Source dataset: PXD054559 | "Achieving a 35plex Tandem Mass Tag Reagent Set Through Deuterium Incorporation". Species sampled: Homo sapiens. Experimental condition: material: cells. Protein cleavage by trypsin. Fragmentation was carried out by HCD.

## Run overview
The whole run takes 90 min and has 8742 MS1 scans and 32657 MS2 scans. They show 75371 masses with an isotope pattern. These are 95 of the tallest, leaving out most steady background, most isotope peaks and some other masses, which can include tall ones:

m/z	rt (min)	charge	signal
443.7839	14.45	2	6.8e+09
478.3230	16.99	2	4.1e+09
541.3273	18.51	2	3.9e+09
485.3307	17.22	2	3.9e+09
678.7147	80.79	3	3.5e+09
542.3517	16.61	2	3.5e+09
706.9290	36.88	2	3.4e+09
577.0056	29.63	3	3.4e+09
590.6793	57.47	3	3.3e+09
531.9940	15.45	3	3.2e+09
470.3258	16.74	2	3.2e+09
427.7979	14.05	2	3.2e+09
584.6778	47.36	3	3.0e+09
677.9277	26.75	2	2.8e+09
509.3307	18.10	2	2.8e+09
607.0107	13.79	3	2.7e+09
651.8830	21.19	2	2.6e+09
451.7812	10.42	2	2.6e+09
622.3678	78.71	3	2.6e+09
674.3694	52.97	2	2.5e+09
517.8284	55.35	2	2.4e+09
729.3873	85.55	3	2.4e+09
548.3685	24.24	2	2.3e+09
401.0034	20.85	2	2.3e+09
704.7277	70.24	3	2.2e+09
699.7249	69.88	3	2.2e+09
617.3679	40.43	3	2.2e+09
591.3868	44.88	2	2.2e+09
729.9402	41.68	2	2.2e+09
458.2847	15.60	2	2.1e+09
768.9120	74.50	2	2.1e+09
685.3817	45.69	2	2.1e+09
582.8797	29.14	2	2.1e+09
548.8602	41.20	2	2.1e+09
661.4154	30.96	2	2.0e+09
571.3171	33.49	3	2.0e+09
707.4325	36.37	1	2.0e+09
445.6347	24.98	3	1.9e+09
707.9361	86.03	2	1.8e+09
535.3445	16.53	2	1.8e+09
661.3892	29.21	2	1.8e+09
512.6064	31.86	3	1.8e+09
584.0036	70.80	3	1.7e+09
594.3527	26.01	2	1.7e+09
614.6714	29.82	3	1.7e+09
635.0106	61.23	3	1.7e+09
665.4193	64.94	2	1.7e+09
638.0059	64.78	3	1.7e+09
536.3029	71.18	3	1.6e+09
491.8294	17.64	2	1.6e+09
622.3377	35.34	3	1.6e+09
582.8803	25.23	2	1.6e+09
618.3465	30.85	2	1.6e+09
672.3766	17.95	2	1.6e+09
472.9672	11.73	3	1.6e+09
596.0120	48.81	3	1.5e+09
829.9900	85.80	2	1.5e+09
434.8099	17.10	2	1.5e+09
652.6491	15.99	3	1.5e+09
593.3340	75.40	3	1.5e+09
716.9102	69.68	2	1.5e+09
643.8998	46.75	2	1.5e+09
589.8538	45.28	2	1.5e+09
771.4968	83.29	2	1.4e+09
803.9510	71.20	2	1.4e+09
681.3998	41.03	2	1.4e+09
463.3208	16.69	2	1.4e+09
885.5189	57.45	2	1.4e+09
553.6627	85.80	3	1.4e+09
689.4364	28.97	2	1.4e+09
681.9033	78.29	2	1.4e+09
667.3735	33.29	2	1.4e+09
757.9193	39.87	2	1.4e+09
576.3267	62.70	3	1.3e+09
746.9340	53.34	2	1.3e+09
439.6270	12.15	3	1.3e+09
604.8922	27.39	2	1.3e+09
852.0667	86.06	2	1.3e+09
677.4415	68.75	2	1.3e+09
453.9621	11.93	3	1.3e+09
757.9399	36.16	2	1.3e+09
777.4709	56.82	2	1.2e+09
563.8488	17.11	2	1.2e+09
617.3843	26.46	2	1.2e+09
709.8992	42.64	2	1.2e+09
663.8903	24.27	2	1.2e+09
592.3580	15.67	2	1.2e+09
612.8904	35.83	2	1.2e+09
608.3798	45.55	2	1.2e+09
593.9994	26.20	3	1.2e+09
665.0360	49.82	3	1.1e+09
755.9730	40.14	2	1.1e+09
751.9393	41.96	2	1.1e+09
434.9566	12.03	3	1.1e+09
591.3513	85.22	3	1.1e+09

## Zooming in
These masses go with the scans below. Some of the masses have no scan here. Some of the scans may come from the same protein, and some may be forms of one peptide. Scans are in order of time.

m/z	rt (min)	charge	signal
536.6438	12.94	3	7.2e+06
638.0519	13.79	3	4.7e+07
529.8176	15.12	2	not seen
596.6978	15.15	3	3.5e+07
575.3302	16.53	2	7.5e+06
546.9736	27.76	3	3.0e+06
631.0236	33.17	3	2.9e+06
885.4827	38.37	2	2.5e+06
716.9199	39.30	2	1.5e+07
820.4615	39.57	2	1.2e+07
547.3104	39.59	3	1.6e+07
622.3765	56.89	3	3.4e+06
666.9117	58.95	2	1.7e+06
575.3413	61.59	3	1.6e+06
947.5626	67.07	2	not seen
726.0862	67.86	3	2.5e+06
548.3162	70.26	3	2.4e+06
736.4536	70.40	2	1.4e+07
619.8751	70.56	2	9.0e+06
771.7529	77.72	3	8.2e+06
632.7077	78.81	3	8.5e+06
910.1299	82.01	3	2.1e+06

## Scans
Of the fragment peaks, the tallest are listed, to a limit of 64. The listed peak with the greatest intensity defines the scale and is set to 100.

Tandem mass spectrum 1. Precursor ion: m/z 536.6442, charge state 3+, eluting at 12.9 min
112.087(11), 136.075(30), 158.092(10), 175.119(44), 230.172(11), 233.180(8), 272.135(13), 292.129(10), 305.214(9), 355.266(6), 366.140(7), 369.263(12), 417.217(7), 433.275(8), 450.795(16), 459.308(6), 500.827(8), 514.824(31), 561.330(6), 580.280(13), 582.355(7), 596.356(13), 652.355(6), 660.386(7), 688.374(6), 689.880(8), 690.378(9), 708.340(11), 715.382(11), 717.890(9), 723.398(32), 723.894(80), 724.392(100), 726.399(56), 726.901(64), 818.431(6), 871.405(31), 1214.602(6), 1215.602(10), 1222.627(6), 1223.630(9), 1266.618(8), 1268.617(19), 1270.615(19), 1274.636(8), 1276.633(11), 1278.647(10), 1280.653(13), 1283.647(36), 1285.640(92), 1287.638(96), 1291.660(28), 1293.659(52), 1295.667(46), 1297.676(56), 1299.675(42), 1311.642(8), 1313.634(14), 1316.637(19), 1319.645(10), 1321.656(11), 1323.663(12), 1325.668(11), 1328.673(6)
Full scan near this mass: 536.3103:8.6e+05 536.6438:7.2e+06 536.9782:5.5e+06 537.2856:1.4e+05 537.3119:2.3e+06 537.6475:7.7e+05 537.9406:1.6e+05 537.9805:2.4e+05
Sequence: [TMTpro]-K[TMTpro]YQYQNR - confident
Source protein: Programmed cell death protein 10 (PDCD10, Q9BUL8)
Assignments:
112.09 R-NH3 immonium
136.08 Y immonium
158.09 y1-NH3+
175.12 y1+
272.14 y2-NH3+
305.21 tag ion
369.26 b1++
417.22 y3+
450.80 b2++
514.82 b3++
580.28 y4+
596.36 b4++
660.39 b5++
708.34 y5+
871.41 y6+

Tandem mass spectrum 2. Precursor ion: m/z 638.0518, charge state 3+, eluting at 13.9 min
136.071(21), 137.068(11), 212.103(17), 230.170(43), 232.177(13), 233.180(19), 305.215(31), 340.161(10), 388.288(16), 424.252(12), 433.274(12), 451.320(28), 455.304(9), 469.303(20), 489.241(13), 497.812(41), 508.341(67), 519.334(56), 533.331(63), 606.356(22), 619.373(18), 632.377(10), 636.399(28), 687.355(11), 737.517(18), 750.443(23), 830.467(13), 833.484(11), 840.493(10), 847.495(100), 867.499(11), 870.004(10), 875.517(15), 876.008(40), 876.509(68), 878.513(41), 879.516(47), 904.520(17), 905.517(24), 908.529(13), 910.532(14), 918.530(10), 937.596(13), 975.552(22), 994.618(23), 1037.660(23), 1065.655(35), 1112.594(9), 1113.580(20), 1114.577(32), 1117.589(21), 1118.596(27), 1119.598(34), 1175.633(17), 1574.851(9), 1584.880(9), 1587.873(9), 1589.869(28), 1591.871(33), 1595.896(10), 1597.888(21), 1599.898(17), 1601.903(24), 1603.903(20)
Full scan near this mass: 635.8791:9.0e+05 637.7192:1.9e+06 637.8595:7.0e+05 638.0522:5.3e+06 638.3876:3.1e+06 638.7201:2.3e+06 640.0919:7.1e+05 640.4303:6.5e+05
Sequence: [TMTpro]-K[TMTpro]AERSHSGK[TMTpro] - possible or [TMTpro]-K[TMTpro]HC[Carbamidomethyl]LEQGK[TMTpro] - unlikely
More than one sequence is compatible with the scan.
Source protein: Myosin-binding protein C, slow-type (MYBPC1, Q00872), if the peptide is right
Assignments (top candidate):
305.22 tag ion
451.32 y1+
469.30 b3++
508.34 y2+
632.38 prec-NH3+++
737.52 b1+
937.60 b3+

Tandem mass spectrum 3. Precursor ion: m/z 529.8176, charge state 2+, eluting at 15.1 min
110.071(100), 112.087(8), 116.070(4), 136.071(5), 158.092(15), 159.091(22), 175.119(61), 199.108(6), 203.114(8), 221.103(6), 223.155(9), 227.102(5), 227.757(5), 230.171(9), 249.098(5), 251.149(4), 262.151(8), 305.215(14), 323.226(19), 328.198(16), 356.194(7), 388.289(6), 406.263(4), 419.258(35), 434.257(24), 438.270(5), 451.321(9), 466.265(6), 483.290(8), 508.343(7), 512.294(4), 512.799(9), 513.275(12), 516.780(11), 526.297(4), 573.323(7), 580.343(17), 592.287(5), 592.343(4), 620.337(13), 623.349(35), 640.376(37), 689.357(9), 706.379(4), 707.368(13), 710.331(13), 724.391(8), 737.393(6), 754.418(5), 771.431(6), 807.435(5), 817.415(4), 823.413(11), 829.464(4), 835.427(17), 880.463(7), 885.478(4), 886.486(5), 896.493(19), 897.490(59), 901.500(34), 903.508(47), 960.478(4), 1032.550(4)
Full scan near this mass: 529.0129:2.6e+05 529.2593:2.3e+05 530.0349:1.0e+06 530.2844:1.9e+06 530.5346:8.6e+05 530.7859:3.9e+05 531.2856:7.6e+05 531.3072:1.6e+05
Sequence: unknown

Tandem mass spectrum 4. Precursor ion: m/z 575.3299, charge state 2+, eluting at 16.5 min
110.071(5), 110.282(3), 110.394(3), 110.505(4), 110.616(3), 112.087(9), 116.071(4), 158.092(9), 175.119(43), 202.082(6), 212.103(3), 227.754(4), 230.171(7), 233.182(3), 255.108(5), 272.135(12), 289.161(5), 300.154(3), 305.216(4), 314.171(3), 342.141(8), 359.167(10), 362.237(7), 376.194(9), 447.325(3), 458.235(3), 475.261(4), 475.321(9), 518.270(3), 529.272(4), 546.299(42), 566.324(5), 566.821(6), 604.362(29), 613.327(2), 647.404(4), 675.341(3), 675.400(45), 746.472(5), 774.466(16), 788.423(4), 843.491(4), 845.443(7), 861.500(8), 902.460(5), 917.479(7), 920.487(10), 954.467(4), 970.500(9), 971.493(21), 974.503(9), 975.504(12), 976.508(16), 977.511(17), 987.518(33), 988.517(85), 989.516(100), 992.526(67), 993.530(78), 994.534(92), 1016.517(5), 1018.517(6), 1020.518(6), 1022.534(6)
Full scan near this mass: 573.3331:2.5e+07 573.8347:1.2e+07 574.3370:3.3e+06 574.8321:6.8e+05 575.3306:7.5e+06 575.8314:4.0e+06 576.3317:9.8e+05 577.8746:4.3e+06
Sequence: [TMTpro]-GLEAVSNR - confident
Source protein: Roquin-1 (RC3H1, Q5TC82)
Assignments:
112.09 R-NH3 immonium
158.09 y1-NH3+
175.12 y1+
272.14 y2-NH3+
289.16 y2+
300.15 int(EAV)
305.22 tag ion
314.17 int(LEA)
359.17 y3-NH3+
362.24 b1+
376.19 y3+
447.33 a2+
458.24 y4-NH3+
475.26 y4+
475.32 b2+
529.27 y5-NH3+
546.30 y5+
566.32 prec-H2O++
566.82 prec-NH3++
604.36 b3+
647.40 a4+
675.34 y6+
675.40 b4+
746.47 a5+
774.47 b5+
788.42 y7+
843.49 b6-H2O+
861.50 b6+

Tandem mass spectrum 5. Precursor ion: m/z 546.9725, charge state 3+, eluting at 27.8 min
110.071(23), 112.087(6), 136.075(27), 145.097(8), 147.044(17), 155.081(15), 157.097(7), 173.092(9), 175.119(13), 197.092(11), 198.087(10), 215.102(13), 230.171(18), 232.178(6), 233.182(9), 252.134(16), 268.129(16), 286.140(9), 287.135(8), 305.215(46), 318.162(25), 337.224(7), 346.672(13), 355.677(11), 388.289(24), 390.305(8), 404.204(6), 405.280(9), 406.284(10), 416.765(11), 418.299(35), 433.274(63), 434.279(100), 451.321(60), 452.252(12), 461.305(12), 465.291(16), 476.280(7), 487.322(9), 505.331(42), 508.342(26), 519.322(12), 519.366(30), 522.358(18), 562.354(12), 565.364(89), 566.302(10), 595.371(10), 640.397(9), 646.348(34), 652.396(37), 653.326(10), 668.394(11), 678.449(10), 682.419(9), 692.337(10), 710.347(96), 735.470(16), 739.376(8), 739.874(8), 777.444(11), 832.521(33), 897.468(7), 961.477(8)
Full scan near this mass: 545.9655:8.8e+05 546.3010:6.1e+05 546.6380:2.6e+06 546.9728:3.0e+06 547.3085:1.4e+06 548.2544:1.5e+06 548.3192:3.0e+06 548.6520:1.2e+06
Sequence: [TMTpro]-M[Oxidation]NSGPPGLGGK[TMTpro] - probable
Source protein: Ribosome biogenesis regulatory protein homolog (RRS1, Q15050)
Assignments:
252.13 int(GPP)
305.22 tag ion
416.77 y6++
451.32 y1+
452.25 b1+
465.29 y7++
508.34 y2+
565.36 y3+
646.35 b4-CH4SO+
653.33 b3+
678.45 y4+
692.34 b4-H2O+
710.35 b4+
735.47 y5+
832.52 y6+
961.48 b7+

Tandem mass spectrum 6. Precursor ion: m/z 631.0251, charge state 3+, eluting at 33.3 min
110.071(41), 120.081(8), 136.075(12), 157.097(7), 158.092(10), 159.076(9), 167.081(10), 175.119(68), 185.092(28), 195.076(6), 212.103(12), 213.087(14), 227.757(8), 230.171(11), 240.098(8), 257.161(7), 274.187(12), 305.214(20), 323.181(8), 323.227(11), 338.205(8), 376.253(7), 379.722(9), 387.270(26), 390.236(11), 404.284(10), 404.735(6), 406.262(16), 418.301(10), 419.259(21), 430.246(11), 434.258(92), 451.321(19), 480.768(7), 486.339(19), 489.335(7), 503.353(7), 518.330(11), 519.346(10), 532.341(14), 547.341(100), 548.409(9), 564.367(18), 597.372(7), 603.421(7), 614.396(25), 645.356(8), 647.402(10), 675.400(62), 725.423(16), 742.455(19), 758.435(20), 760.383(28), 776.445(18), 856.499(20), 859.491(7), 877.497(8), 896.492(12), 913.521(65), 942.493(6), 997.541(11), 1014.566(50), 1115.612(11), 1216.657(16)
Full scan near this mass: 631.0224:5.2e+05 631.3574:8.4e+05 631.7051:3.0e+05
Sequence: [TMTpro]-EIQTTTGNQQVLVR - confident
Source protein: Retinol dehydrogenase 11 (RDH11, Q8TC12)
Assignments:
158.09 y1-NH3+
159.08 int(TG)
175.12 y1+
257.16 y2-NH3+
274.19 y2+
305.21 tag ion
387.27 y3+
406.26 a1+
434.26 b1+
486.34 y4+
519.35 a2+
547.34 b2+
597.37 y5-NH3+
614.40 y5+
647.40 a3+
675.40 b3+
725.42 y6-NH3+
742.46 y6+
758.44 b4-H2O+
776.45 b4+
856.50 y7+
859.49 b5-H2O+
877.50 b5+
896.49 y8-NH3+
913.52 y8+
997.54 y9-NH3+
1014.57 y9+
1115.61 y10+
1216.66 y11+

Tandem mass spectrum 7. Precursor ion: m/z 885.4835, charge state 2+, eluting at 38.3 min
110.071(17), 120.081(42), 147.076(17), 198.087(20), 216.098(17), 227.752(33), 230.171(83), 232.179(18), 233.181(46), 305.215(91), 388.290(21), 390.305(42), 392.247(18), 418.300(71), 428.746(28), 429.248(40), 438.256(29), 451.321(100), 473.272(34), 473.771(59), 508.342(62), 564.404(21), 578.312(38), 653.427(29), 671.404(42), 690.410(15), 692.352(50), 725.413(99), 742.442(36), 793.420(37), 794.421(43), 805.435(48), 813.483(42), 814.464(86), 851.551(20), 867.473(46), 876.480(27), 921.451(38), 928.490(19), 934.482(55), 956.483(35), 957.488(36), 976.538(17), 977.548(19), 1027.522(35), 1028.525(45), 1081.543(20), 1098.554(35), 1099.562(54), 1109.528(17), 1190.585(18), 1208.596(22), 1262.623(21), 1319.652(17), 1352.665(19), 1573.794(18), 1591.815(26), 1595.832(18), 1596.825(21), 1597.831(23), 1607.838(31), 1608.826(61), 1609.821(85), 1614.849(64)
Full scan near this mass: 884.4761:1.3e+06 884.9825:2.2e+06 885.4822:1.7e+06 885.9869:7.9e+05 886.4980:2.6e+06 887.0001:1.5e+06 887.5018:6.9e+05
Sequence: [TMTpro]-IC[Carbamidomethyl]SQYAAYGK[TMTpro] picked at isotope +1 - confident
Source protein: Vitamin D-binding protein (GC, Q3MHN5, Bos taurus), a common contaminant
Assignments:
305.22 tag ion
390.31 a1+
418.30 b1+
451.32 y1+
508.34 y2+
671.40 y3+
725.41 y4-NH3+
742.44 y4+
793.42 b4+
794.42 b4+ 13C
813.48 y5+
928.49 a5+
956.48 b5+
957.49 b5+ 13C
976.54 y6+
977.55 y6+ 13C
1027.52 b6+
1028.53 b6+ 13C
1098.55 b7+
1099.56 b7+ 13C

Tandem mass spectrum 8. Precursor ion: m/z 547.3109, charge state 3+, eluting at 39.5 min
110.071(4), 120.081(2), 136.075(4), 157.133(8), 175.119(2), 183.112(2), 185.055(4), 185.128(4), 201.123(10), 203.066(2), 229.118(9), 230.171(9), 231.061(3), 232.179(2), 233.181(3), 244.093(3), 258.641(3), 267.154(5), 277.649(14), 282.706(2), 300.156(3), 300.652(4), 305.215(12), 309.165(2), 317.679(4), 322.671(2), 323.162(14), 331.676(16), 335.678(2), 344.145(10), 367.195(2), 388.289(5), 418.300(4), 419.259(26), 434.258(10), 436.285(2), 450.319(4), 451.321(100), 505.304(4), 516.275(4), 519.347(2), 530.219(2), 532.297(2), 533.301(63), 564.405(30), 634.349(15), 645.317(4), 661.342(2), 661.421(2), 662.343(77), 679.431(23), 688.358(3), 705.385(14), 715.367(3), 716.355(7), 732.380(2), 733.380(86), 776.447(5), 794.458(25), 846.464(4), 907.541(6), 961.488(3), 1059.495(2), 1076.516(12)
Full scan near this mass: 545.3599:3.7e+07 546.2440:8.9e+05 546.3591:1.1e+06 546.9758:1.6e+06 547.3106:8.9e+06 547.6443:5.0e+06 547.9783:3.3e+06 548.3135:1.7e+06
Sequence: [TMTpro]-NNEALDDLK[TMTpro] - confident
Source protein: Endoplasmic reticulum junction formation protein lunapark (LNPK, Q9C0E8)
Assignments:
157.13 int(AL-CO)
185.13 int(AL)
201.12 int(LD-CO)
203.07 int(DD-CO)
229.12 int(LD)
231.06 int(DD)
244.09 int(NE)
282.71 y2++
300.16 int(ALD)
305.22 tag ion
344.15 int(LDD)
419.26 b1+
451.32 y1+
505.30 a2+
516.28 b2-NH3+
533.30 b2+
564.41 y2+
634.35 a3+
645.32 b3-NH3+
661.42 y3-H2O+
662.34 b3+
679.43 y3+
705.39 a4+
715.37 b4-H2O+
716.36 b4-NH3+
733.38 b4+
776.45 y4-H2O+
794.46 y4+
846.46 b5+
907.54 y5+
961.49 b6+
1059.50 b7-NH3+
1076.52 b7+

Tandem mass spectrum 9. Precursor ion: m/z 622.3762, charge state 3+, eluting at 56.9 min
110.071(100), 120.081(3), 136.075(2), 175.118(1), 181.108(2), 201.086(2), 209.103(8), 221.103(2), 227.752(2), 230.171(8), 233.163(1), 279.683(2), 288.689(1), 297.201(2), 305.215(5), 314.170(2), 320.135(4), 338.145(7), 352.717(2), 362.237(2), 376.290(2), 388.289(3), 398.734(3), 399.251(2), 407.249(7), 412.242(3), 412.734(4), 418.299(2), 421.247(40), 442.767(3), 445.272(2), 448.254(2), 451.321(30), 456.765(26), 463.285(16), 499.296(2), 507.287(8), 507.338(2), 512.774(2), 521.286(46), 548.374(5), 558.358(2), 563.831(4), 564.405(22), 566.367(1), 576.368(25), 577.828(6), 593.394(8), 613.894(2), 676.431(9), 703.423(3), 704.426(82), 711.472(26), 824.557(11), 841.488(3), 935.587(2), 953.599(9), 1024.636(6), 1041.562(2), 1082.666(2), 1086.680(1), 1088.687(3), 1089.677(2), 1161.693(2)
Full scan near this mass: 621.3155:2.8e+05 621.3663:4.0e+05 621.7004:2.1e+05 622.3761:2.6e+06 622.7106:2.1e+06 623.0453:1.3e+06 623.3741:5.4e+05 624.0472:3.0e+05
Sequence: [TMTpro]-GTLQHAEIFLK[TMTpro] - confident
Source protein: Cystathionine gamma-lyase (CTH, P32929)
Assignments:
110.07 H immonium
120.08 F immonium
181.11 int(HA-CO)
201.09 int(AE)
209.10 int(HA)
305.22 tag ion
314.17 int(AEI)
320.14 int(HAE-H2O)
338.15 int(HAE)
362.24 b1+
412.24 b5-H2O++
412.73 b5-NH3++
421.25 b5++
445.27 b2-H2O+
448.25 b6-NH3++
451.32 y1+
456.77 b6++
463.29 b2+
512.77 b7-NH3++
521.29 b7++
548.37 a3+
558.36 b3-H2O+
564.41 y2+
576.37 b3+
577.83 b8++
676.43 a4+
704.43 b4+
711.47 y3+
824.56 y4+
841.49 b5+
935.59 y5-H2O+
953.60 y5+
1024.64 y6+
1041.56 b7+
1161.69 y7+

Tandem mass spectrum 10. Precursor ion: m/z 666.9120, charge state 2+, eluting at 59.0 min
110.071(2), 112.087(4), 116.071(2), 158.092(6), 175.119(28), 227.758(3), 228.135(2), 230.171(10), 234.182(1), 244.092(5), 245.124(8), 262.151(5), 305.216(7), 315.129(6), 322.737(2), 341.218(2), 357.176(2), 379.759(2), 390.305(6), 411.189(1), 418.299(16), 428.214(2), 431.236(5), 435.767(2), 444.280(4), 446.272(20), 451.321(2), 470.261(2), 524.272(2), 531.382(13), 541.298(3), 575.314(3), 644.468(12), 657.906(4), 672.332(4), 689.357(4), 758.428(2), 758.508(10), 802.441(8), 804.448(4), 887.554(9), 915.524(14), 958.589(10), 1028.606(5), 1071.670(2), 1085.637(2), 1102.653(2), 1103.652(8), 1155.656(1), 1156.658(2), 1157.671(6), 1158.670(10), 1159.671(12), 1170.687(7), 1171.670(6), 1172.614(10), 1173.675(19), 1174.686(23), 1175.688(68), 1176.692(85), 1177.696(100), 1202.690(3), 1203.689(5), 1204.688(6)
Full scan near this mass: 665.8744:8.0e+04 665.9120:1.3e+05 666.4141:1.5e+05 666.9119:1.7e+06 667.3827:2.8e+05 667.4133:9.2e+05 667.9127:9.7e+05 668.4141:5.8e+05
Sequence: [TMTpro]-LLLNEAISR - confident
Source protein: Microtubule-actin cross-linking factor 1, isoforms 1/2/3/4/5 (MACF1, Q9UPN3)
Assignments:
112.09 R-NH3 immonium
158.09 y1-NH3+
175.12 y1+
245.12 y2-NH3+
262.15 y2+
305.22 tag ion
315.13 int(NEA)
341.22 int(LLN)
357.18 int(LNE)
390.31 a1+
418.30 b1+
428.21 int(LNEA)
446.27 y4+
470.26 int(LLNE)
531.38 b2+
575.31 y5+
644.47 b3+
657.91 prec-H2O++
672.33 y6-NH3+
689.36 y6+
758.51 b4+
802.44 y7+
887.55 b5+
915.52 y8+
958.59 b6+
1071.67 b7+

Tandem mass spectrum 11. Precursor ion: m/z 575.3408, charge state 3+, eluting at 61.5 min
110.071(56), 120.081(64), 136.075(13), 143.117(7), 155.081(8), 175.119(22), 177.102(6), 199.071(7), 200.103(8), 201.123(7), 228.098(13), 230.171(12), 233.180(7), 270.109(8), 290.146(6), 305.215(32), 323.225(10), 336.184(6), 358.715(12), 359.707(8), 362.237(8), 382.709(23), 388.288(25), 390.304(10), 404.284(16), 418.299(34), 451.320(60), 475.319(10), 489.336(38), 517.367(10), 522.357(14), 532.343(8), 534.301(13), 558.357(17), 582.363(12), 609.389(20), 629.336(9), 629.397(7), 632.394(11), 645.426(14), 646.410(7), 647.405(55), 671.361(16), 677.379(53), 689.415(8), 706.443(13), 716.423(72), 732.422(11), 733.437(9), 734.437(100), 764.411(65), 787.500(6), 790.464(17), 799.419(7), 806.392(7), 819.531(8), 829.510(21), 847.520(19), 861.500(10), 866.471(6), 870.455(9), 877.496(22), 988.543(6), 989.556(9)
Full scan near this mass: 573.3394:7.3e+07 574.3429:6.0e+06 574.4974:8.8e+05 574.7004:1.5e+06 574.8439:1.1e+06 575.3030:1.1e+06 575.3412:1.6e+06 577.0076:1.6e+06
Sequence: [TMTpro]-LASASLLDT[Dehydrated]DK[TMTpro] - possible or [TMTpro]-LASASLLDTD[Dehydrated]K[TMTpro] - unlikely or [TMTpro]-LASASLLD[Dehydrated]TDK[TMTpro] - unlikely
The doubt is over which residue is modified.
Source protein: Protein AATF (AATF, Q9NY61)
Assignments (top candidate):
199.07 int(DT[Dehydrated])
201.12 int(SL)
305.22 tag ion
382.71 y4++
390.30 a1+
418.30 b1+
451.32 y1+
489.34 b2+
558.36 b3-H2O+
629.40 b4-H2O+
647.41 b4+
706.44 a5+
716.42 b5-H2O+
734.44 b5+
764.41 y4+
819.53 a6+
829.51 b6-H2O+
847.52 b6+
877.50 y5+

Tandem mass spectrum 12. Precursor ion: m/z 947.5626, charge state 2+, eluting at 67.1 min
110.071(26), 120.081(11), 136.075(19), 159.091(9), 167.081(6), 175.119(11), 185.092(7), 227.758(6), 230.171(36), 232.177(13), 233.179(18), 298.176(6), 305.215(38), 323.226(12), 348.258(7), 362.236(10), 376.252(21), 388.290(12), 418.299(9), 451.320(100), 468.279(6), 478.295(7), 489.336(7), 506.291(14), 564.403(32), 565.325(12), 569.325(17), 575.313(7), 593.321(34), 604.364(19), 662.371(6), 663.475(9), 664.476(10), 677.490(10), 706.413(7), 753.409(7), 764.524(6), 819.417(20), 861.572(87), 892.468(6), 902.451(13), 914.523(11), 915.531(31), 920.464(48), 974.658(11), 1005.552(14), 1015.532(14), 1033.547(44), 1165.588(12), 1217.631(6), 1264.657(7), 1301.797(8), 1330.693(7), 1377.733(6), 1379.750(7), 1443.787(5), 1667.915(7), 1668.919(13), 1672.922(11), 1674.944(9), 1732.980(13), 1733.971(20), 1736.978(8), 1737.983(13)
Sequence: [TMTpro]-GGSSPETLPSLLK[TMTpro] - confident
Source protein: Microtubule-actin cross-linking factor 1, isoforms 1/2/3/4/5 (MACF1, Q9UPN3)
Assignments:
167.08 int(SP-H2O)
185.09 int(SP)
298.18 int(LPS)
305.22 tag ion
362.24 b1+
451.32 y1+
478.30 a3+
506.29 b3+
564.40 y2+
565.33 a4+
575.31 b4-H2O+
593.32 b4+
677.49 y3+
764.52 y4+
819.42 b6+
861.57 y5+
892.47 a7+
902.45 b7-H2O+
920.46 b7+
974.66 y6+
1005.55 a8+
1015.53 b8-H2O+
1033.55 b8+
1217.63 b10+
1301.80 y9+
1443.79 b12+

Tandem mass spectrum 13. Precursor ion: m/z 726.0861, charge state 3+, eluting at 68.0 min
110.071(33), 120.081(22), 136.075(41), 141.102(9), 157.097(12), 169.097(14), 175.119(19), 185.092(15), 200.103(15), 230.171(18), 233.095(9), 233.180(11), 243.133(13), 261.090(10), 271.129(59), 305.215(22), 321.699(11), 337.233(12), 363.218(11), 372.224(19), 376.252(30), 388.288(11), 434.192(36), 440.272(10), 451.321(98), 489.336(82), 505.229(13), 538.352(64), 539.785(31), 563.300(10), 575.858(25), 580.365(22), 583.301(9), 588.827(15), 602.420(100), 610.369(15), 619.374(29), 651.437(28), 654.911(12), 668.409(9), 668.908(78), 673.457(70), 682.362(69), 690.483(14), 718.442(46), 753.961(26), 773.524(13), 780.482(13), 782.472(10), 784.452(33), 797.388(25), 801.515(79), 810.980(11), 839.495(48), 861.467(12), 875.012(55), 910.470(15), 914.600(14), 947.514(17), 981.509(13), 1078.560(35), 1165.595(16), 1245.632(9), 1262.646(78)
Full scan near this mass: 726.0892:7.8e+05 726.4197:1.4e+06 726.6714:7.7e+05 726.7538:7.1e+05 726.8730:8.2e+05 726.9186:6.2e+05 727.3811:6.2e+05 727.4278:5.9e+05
Sequence: [TMTpro]-ALIAQLPSPAIDHEQLR - confident
Source protein: Microtubule-actin cross-linking factor 1, isoforms 1/2/3/4/5 (MACF1, Q9UPN3)
Assignments:
110.07 H immonium
175.12 y1+
305.22 tag ion
376.25 b1+
489.34 b2+
539.79 y9++
583.30 y10++
602.42 b3+
673.46 b4+
682.36 y5+
773.52 a5+
797.39 y6+
801.52 b5+
910.47 y7+
914.60 b6+
981.51 y8+
1078.56 y9+
1165.60 y10+
1245.63 y11-NH3+
1262.65 y11+

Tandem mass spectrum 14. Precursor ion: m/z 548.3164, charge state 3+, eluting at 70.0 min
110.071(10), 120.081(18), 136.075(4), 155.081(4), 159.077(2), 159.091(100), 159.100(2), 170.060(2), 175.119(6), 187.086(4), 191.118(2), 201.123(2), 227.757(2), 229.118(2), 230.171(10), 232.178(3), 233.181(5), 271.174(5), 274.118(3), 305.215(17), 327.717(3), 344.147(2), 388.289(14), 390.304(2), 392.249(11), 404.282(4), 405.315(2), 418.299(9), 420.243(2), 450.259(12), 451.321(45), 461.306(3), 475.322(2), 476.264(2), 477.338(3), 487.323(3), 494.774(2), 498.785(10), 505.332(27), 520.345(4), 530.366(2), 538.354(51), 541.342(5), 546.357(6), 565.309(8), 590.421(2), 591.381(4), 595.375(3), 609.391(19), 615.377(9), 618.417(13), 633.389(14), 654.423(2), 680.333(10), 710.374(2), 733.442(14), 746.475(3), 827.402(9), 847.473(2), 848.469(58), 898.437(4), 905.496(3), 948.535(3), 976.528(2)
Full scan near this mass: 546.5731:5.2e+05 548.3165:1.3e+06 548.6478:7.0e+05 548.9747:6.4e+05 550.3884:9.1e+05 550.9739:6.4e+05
Sequence: [TMTpro]-SLLDDWASK[TMTpro] - confident
Source protein: Microtubule-actin cross-linking factor 1, isoforms 1/2/3/4/5 (MACF1, Q9UPN3)
Assignments:
159.08 int(AS)
159.09 W immonium
201.12 int(LD-CO)
229.12 int(LD)
305.22 tag ion
344.15 int(LDD)
392.25 b1+
451.32 y1+
477.34 a2+
487.32 b2-H2O+
505.33 b2+
520.35 y2-H2O+
538.35 y2+
590.42 a3+
591.38 y3-H2O+
609.39 y3+
618.42 b3+
733.44 b4+
848.47 b5+

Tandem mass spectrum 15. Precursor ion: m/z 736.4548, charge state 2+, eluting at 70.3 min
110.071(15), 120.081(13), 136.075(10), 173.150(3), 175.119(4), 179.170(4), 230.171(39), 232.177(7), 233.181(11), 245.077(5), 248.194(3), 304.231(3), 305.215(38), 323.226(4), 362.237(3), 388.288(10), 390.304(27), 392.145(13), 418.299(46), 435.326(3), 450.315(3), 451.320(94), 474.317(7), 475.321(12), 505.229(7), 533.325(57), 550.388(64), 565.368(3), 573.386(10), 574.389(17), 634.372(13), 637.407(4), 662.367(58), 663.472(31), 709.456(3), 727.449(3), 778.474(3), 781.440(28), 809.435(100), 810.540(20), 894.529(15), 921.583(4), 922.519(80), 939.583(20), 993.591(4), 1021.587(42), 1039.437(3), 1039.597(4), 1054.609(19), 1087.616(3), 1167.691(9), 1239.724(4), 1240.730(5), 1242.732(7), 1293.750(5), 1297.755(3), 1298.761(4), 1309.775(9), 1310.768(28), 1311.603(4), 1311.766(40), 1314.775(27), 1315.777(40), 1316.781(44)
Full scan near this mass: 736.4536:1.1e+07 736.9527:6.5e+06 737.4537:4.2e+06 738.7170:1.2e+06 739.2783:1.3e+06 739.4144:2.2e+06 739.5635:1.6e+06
Sequence: [TMTpro]-LDEFLVK[TMTpro] - likely or [TMTpro]-IDEFIVK[TMTpro] - unlikely
These differ only by I and L, which have the same mass.
Source protein: Microtubule-actin cross-linking factor 1, isoforms 1/2/3/4/5 (MACF1, Q9UPN3) (or a close relative)
Assignments (top candidate):
120.08 F immonium
245.08 int(DE)
305.22 tag ion
390.30 a1+
392.15 int(DEF)
418.30 b1+
451.32 y1+
505.23 int(DEFL)
533.33 b2+
550.39 y2+
634.37 a3+
662.37 b3+
663.47 y3+
727.45 prec-H2O++
781.44 a4+
809.44 b4+
810.54 y4+
894.53 a5+
922.52 b5+
939.58 y5+
993.59 a6+
1021.59 b6+
1054.61 y6+

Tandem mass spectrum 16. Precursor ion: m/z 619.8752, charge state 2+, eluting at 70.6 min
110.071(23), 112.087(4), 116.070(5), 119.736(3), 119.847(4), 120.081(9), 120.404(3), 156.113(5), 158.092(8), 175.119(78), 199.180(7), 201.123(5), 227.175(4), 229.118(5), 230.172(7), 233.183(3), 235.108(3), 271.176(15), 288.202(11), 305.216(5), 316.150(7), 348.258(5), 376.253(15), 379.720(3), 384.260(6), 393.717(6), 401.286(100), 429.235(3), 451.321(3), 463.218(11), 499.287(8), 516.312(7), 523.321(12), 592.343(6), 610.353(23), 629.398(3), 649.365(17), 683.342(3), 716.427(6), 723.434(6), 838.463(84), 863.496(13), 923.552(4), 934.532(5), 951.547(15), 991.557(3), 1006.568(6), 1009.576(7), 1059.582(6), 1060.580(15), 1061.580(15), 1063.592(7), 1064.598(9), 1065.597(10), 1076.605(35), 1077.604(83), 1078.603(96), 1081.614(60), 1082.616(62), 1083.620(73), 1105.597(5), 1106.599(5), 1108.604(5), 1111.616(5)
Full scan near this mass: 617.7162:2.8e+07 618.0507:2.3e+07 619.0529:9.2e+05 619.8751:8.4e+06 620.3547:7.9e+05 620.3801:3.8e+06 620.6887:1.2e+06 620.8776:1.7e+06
Sequence: [TMTpro]-AFSIDIIR - confident
Source protein: Microtubule-actin cross-linking factor 1, isoforms 1/2/3/4/5 (MACF1, Q9UPN3)
Assignments:
112.09 R-NH3 immonium
120.08 F immonium
158.09 y1-NH3+
175.12 y1+
271.18 y2-NH3+
288.20 y2+
305.22 tag ion
316.15 int(SID)
348.26 a1+
376.25 b1+
384.26 y3-NH3+
401.29 y3+
429.24 int(SIDI)
463.22 int(FSID)
499.29 y4-NH3+
516.31 y4+
523.32 b2+
592.34 b3-H2O+
610.35 b3+
629.40 y5+
716.43 y6+
723.43 b4+
838.46 b5+
863.50 y7+
923.55 a6+
951.55 b6+

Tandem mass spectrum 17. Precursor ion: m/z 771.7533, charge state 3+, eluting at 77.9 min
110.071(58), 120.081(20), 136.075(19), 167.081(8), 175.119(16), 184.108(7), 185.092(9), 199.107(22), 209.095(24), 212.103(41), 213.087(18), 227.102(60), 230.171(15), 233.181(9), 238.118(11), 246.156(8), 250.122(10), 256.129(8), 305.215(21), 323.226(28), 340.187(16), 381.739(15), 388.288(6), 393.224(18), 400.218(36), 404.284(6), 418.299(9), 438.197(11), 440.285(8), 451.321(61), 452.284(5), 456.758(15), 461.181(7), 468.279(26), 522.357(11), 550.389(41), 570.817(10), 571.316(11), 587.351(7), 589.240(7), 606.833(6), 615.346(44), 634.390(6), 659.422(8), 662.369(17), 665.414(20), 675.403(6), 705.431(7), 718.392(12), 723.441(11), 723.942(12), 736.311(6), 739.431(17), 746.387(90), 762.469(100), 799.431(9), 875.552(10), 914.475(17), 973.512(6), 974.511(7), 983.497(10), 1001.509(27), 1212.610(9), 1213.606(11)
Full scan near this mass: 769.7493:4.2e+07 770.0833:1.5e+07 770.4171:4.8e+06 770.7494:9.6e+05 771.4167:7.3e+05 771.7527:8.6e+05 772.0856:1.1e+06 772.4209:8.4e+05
Sequence: [TMTpro]-YFMPASPNPELPDVK[TMTpro] - confident
Source protein: Vitamin D-binding protein (GC, Q3MHN5, Bos taurus), a common contaminant
Assignments:
120.08 F immonium
136.08 Y immonium
167.08 int(SP-H2O)
184.11 int(PN-CO)
185.09 int(SP)
199.11 int(PE-CO)
212.10 int(PN)
213.09 int(PD)
227.10 int(PE)
238.12 int(PAS-H2O)
256.13 int(PAS)
305.22 tag ion
340.19 int(PEL)
381.74 y4++
438.20 int(PNPE)
440.29 a1+
451.32 y1+
468.28 b1+
550.39 y2+
587.35 a2+
615.35 b2+
665.41 y3+
718.39 a3+
746.39 b3+
762.47 y4+
875.55 y5+
914.48 b5+
973.51 a6+
983.50 b6-H2O+
1001.51 b6+
1212.61 b8+
1213.61 b8+ 13C

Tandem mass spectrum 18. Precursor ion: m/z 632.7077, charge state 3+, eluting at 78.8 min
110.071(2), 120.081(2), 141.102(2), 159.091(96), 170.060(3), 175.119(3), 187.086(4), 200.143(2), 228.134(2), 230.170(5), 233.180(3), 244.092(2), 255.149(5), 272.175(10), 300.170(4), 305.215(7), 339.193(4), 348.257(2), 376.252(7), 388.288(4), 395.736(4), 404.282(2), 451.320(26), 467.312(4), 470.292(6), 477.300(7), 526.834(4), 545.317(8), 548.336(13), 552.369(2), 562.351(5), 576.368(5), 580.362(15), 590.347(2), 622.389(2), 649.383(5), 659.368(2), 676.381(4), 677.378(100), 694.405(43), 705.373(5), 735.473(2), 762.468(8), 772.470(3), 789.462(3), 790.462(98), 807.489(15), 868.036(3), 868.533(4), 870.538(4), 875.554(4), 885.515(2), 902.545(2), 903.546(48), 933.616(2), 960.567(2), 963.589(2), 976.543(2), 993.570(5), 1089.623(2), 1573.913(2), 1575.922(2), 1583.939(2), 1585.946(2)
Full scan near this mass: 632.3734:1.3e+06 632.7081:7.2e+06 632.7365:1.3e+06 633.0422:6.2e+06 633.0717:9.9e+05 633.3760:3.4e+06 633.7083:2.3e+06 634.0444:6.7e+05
Sequence: [TMTpro]-ATAELIWLNEK[TMTpro] - confident
Source protein: Microtubule-actin cross-linking factor 1, isoforms 1/2/3/4/5 (MACF1, Q9UPN3)
Assignments:
159.09 W immonium
228.13 int(LN)
244.09 int(NE)
272.18 int(IW-CO)
300.17 int(IW)
305.22 tag ion
339.19 y3-NH3++
348.26 a1+
376.25 b1+
395.74 y4-NH3++
451.32 y1+
477.30 b2+
545.32 y6-NH3++
548.34 b3+
562.35 y2-H2O+
580.36 y2+
649.38 a4+
659.37 b4-H2O+
677.38 b4+
694.41 y3+
762.47 a5+
790.46 b5+
807.49 y4+
875.55 a6+
903.55 b6+
976.54 y5-NH3+
993.57 y5+
1089.62 b7+

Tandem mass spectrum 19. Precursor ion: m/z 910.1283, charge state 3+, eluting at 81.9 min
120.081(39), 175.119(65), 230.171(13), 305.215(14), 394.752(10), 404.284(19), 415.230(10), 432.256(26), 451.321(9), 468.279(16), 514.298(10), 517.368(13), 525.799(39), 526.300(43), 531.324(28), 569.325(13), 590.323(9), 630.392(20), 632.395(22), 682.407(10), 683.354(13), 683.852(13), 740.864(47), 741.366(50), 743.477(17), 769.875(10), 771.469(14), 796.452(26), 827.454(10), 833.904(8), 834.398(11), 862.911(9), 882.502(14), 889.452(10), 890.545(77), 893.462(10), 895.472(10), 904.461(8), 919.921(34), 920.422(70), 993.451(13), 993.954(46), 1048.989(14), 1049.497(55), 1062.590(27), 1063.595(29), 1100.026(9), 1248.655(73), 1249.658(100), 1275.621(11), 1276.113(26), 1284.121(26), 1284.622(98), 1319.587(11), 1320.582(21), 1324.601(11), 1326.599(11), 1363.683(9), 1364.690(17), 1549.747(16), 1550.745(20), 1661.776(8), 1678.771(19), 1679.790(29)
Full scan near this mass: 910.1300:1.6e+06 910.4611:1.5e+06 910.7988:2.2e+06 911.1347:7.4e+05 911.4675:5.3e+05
Sequence: [TMTpro]-VIDRFDEGEDGEGDFLVVGSIR - confident
Source protein: Protein AATF (AATF, Q9NY61)
Assignments:
120.08 F immonium
175.12 y1+
305.22 tag ion
394.75 b4++
404.28 b1+
415.23 y4-NH3+
432.26 y4+
468.28 b5++
514.30 y5-NH3+
517.37 b2+
525.80 b6++
526.30 b6++ 13C
531.32 y5+
590.32 b7++
630.39 y6+
632.40 b3+
683.35 b9++
683.85 b9++ 13C
740.86 b10++
741.37 b10++ 13C
743.48 y7+
771.47 b4-NH3+
833.90 b12++
834.40 b12++ 13C
890.55 y8+
904.46 prec-NH3+++
919.92 b14++
920.42 b14++ 13C
993.45 b15++
1048.99 y19++
1062.59 y10+
1063.60 y10+ 13C
1248.66 y12+
1249.66 y12+ 13C
1363.68 y13+
1364.69 prec++
1549.75 y15+
1550.75 y15+ 13C
1661.78 y16-NH3+
1678.77 y16+

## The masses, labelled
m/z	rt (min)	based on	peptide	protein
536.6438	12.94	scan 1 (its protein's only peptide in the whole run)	[TMTpro]-K[TMTpro]YQYQNR	PDCD10 (rests on one peptide)
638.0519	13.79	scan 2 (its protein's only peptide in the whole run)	[TMTpro]-K[TMTpro]AERSHSGK[TMTpro] (uncertain)	MYBPC1, if the peptide is right (rests on one peptide)
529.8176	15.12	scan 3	not assigned	-
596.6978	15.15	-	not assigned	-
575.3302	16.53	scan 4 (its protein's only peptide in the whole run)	[TMTpro]-GLEAVSNR	RC3H1 (rests on one peptide)
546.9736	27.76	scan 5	[TMTpro]-M[Oxidation]NSGPPGLGGK[TMTpro]	RRS1
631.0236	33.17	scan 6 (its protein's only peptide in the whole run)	[TMTpro]-EIQTTTGNQQVLVR	RDH11 (rests on one peptide)
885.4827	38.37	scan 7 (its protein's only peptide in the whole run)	[TMTpro]-IC[Carbamidomethyl]SQYAAYGK[TMTpro] picked at isotope +1	GC of Bos taurus, a contaminant (rests on one peptide)
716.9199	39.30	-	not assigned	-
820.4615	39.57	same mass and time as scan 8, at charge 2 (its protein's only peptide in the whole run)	[TMTpro]-NNEALDDLK[TMTpro]	LNPK (rests on one peptide)
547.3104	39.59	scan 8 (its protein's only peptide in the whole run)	[TMTpro]-NNEALDDLK[TMTpro]	LNPK (rests on one peptide)
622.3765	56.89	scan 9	[TMTpro]-GTLQHAEIFLK[TMTpro]	CTH
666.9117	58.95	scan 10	[TMTpro]-LLLNEAISR	MACF1
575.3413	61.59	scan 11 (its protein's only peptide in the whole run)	[TMTpro]-LASASLLDT[Dehydrated]DK[TMTpro] (site uncertain)	AATF (rests on one peptide)
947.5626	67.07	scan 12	[TMTpro]-GGSSPETLPSLLK[TMTpro]	MACF1
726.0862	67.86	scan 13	[TMTpro]-ALIAQLPSPAIDHEQLR	MACF1
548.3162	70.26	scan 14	[TMTpro]-SLLDDWASK[TMTpro]	MACF1
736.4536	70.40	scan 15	[TMTpro]-LDEFLVK[TMTpro] (I or L uncertain)	MACF1 (or a close relative)
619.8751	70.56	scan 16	[TMTpro]-AFSIDIIR	MACF1
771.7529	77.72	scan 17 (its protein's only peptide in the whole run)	[TMTpro]-YFMPASPNPELPDVK[TMTpro]	GC of Bos taurus, a contaminant (rests on one peptide)
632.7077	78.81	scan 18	[TMTpro]-ATAELIWLNEK[TMTpro]	MACF1
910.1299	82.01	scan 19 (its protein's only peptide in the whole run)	[TMTpro]-VIDRFDEGEDGEGDFLVVGSIR	AATF (rests on one peptide)

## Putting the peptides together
- Scans 7 and 17: 2 peptides of Vitamin D-binding protein (GC, Q3MHN5, Bos taurus), a common contaminant. These scans cover residues 219-228 and 312-326 of its 474 residues.
- Scans 10, 12, 13, 14, 15, 16 and 18: 7 peptides of Microtubule-actin cross-linking factor 1, isoforms 1/2/3/4/5 (MACF1, Q9UPN3). These scans cover residues 689-699, 2311-2319, 3911-3923, 4371-4379, 5716-5723, 5801-5817 and 7178-7184 of its 7388 residues. 1 of the peptides could also come from a close relative.
- Scans 11 and 19: 2 peptides of Protein AATF (AATF, Q9NY61). These scans cover residues 36-57 and 59-69 of its 560 residues.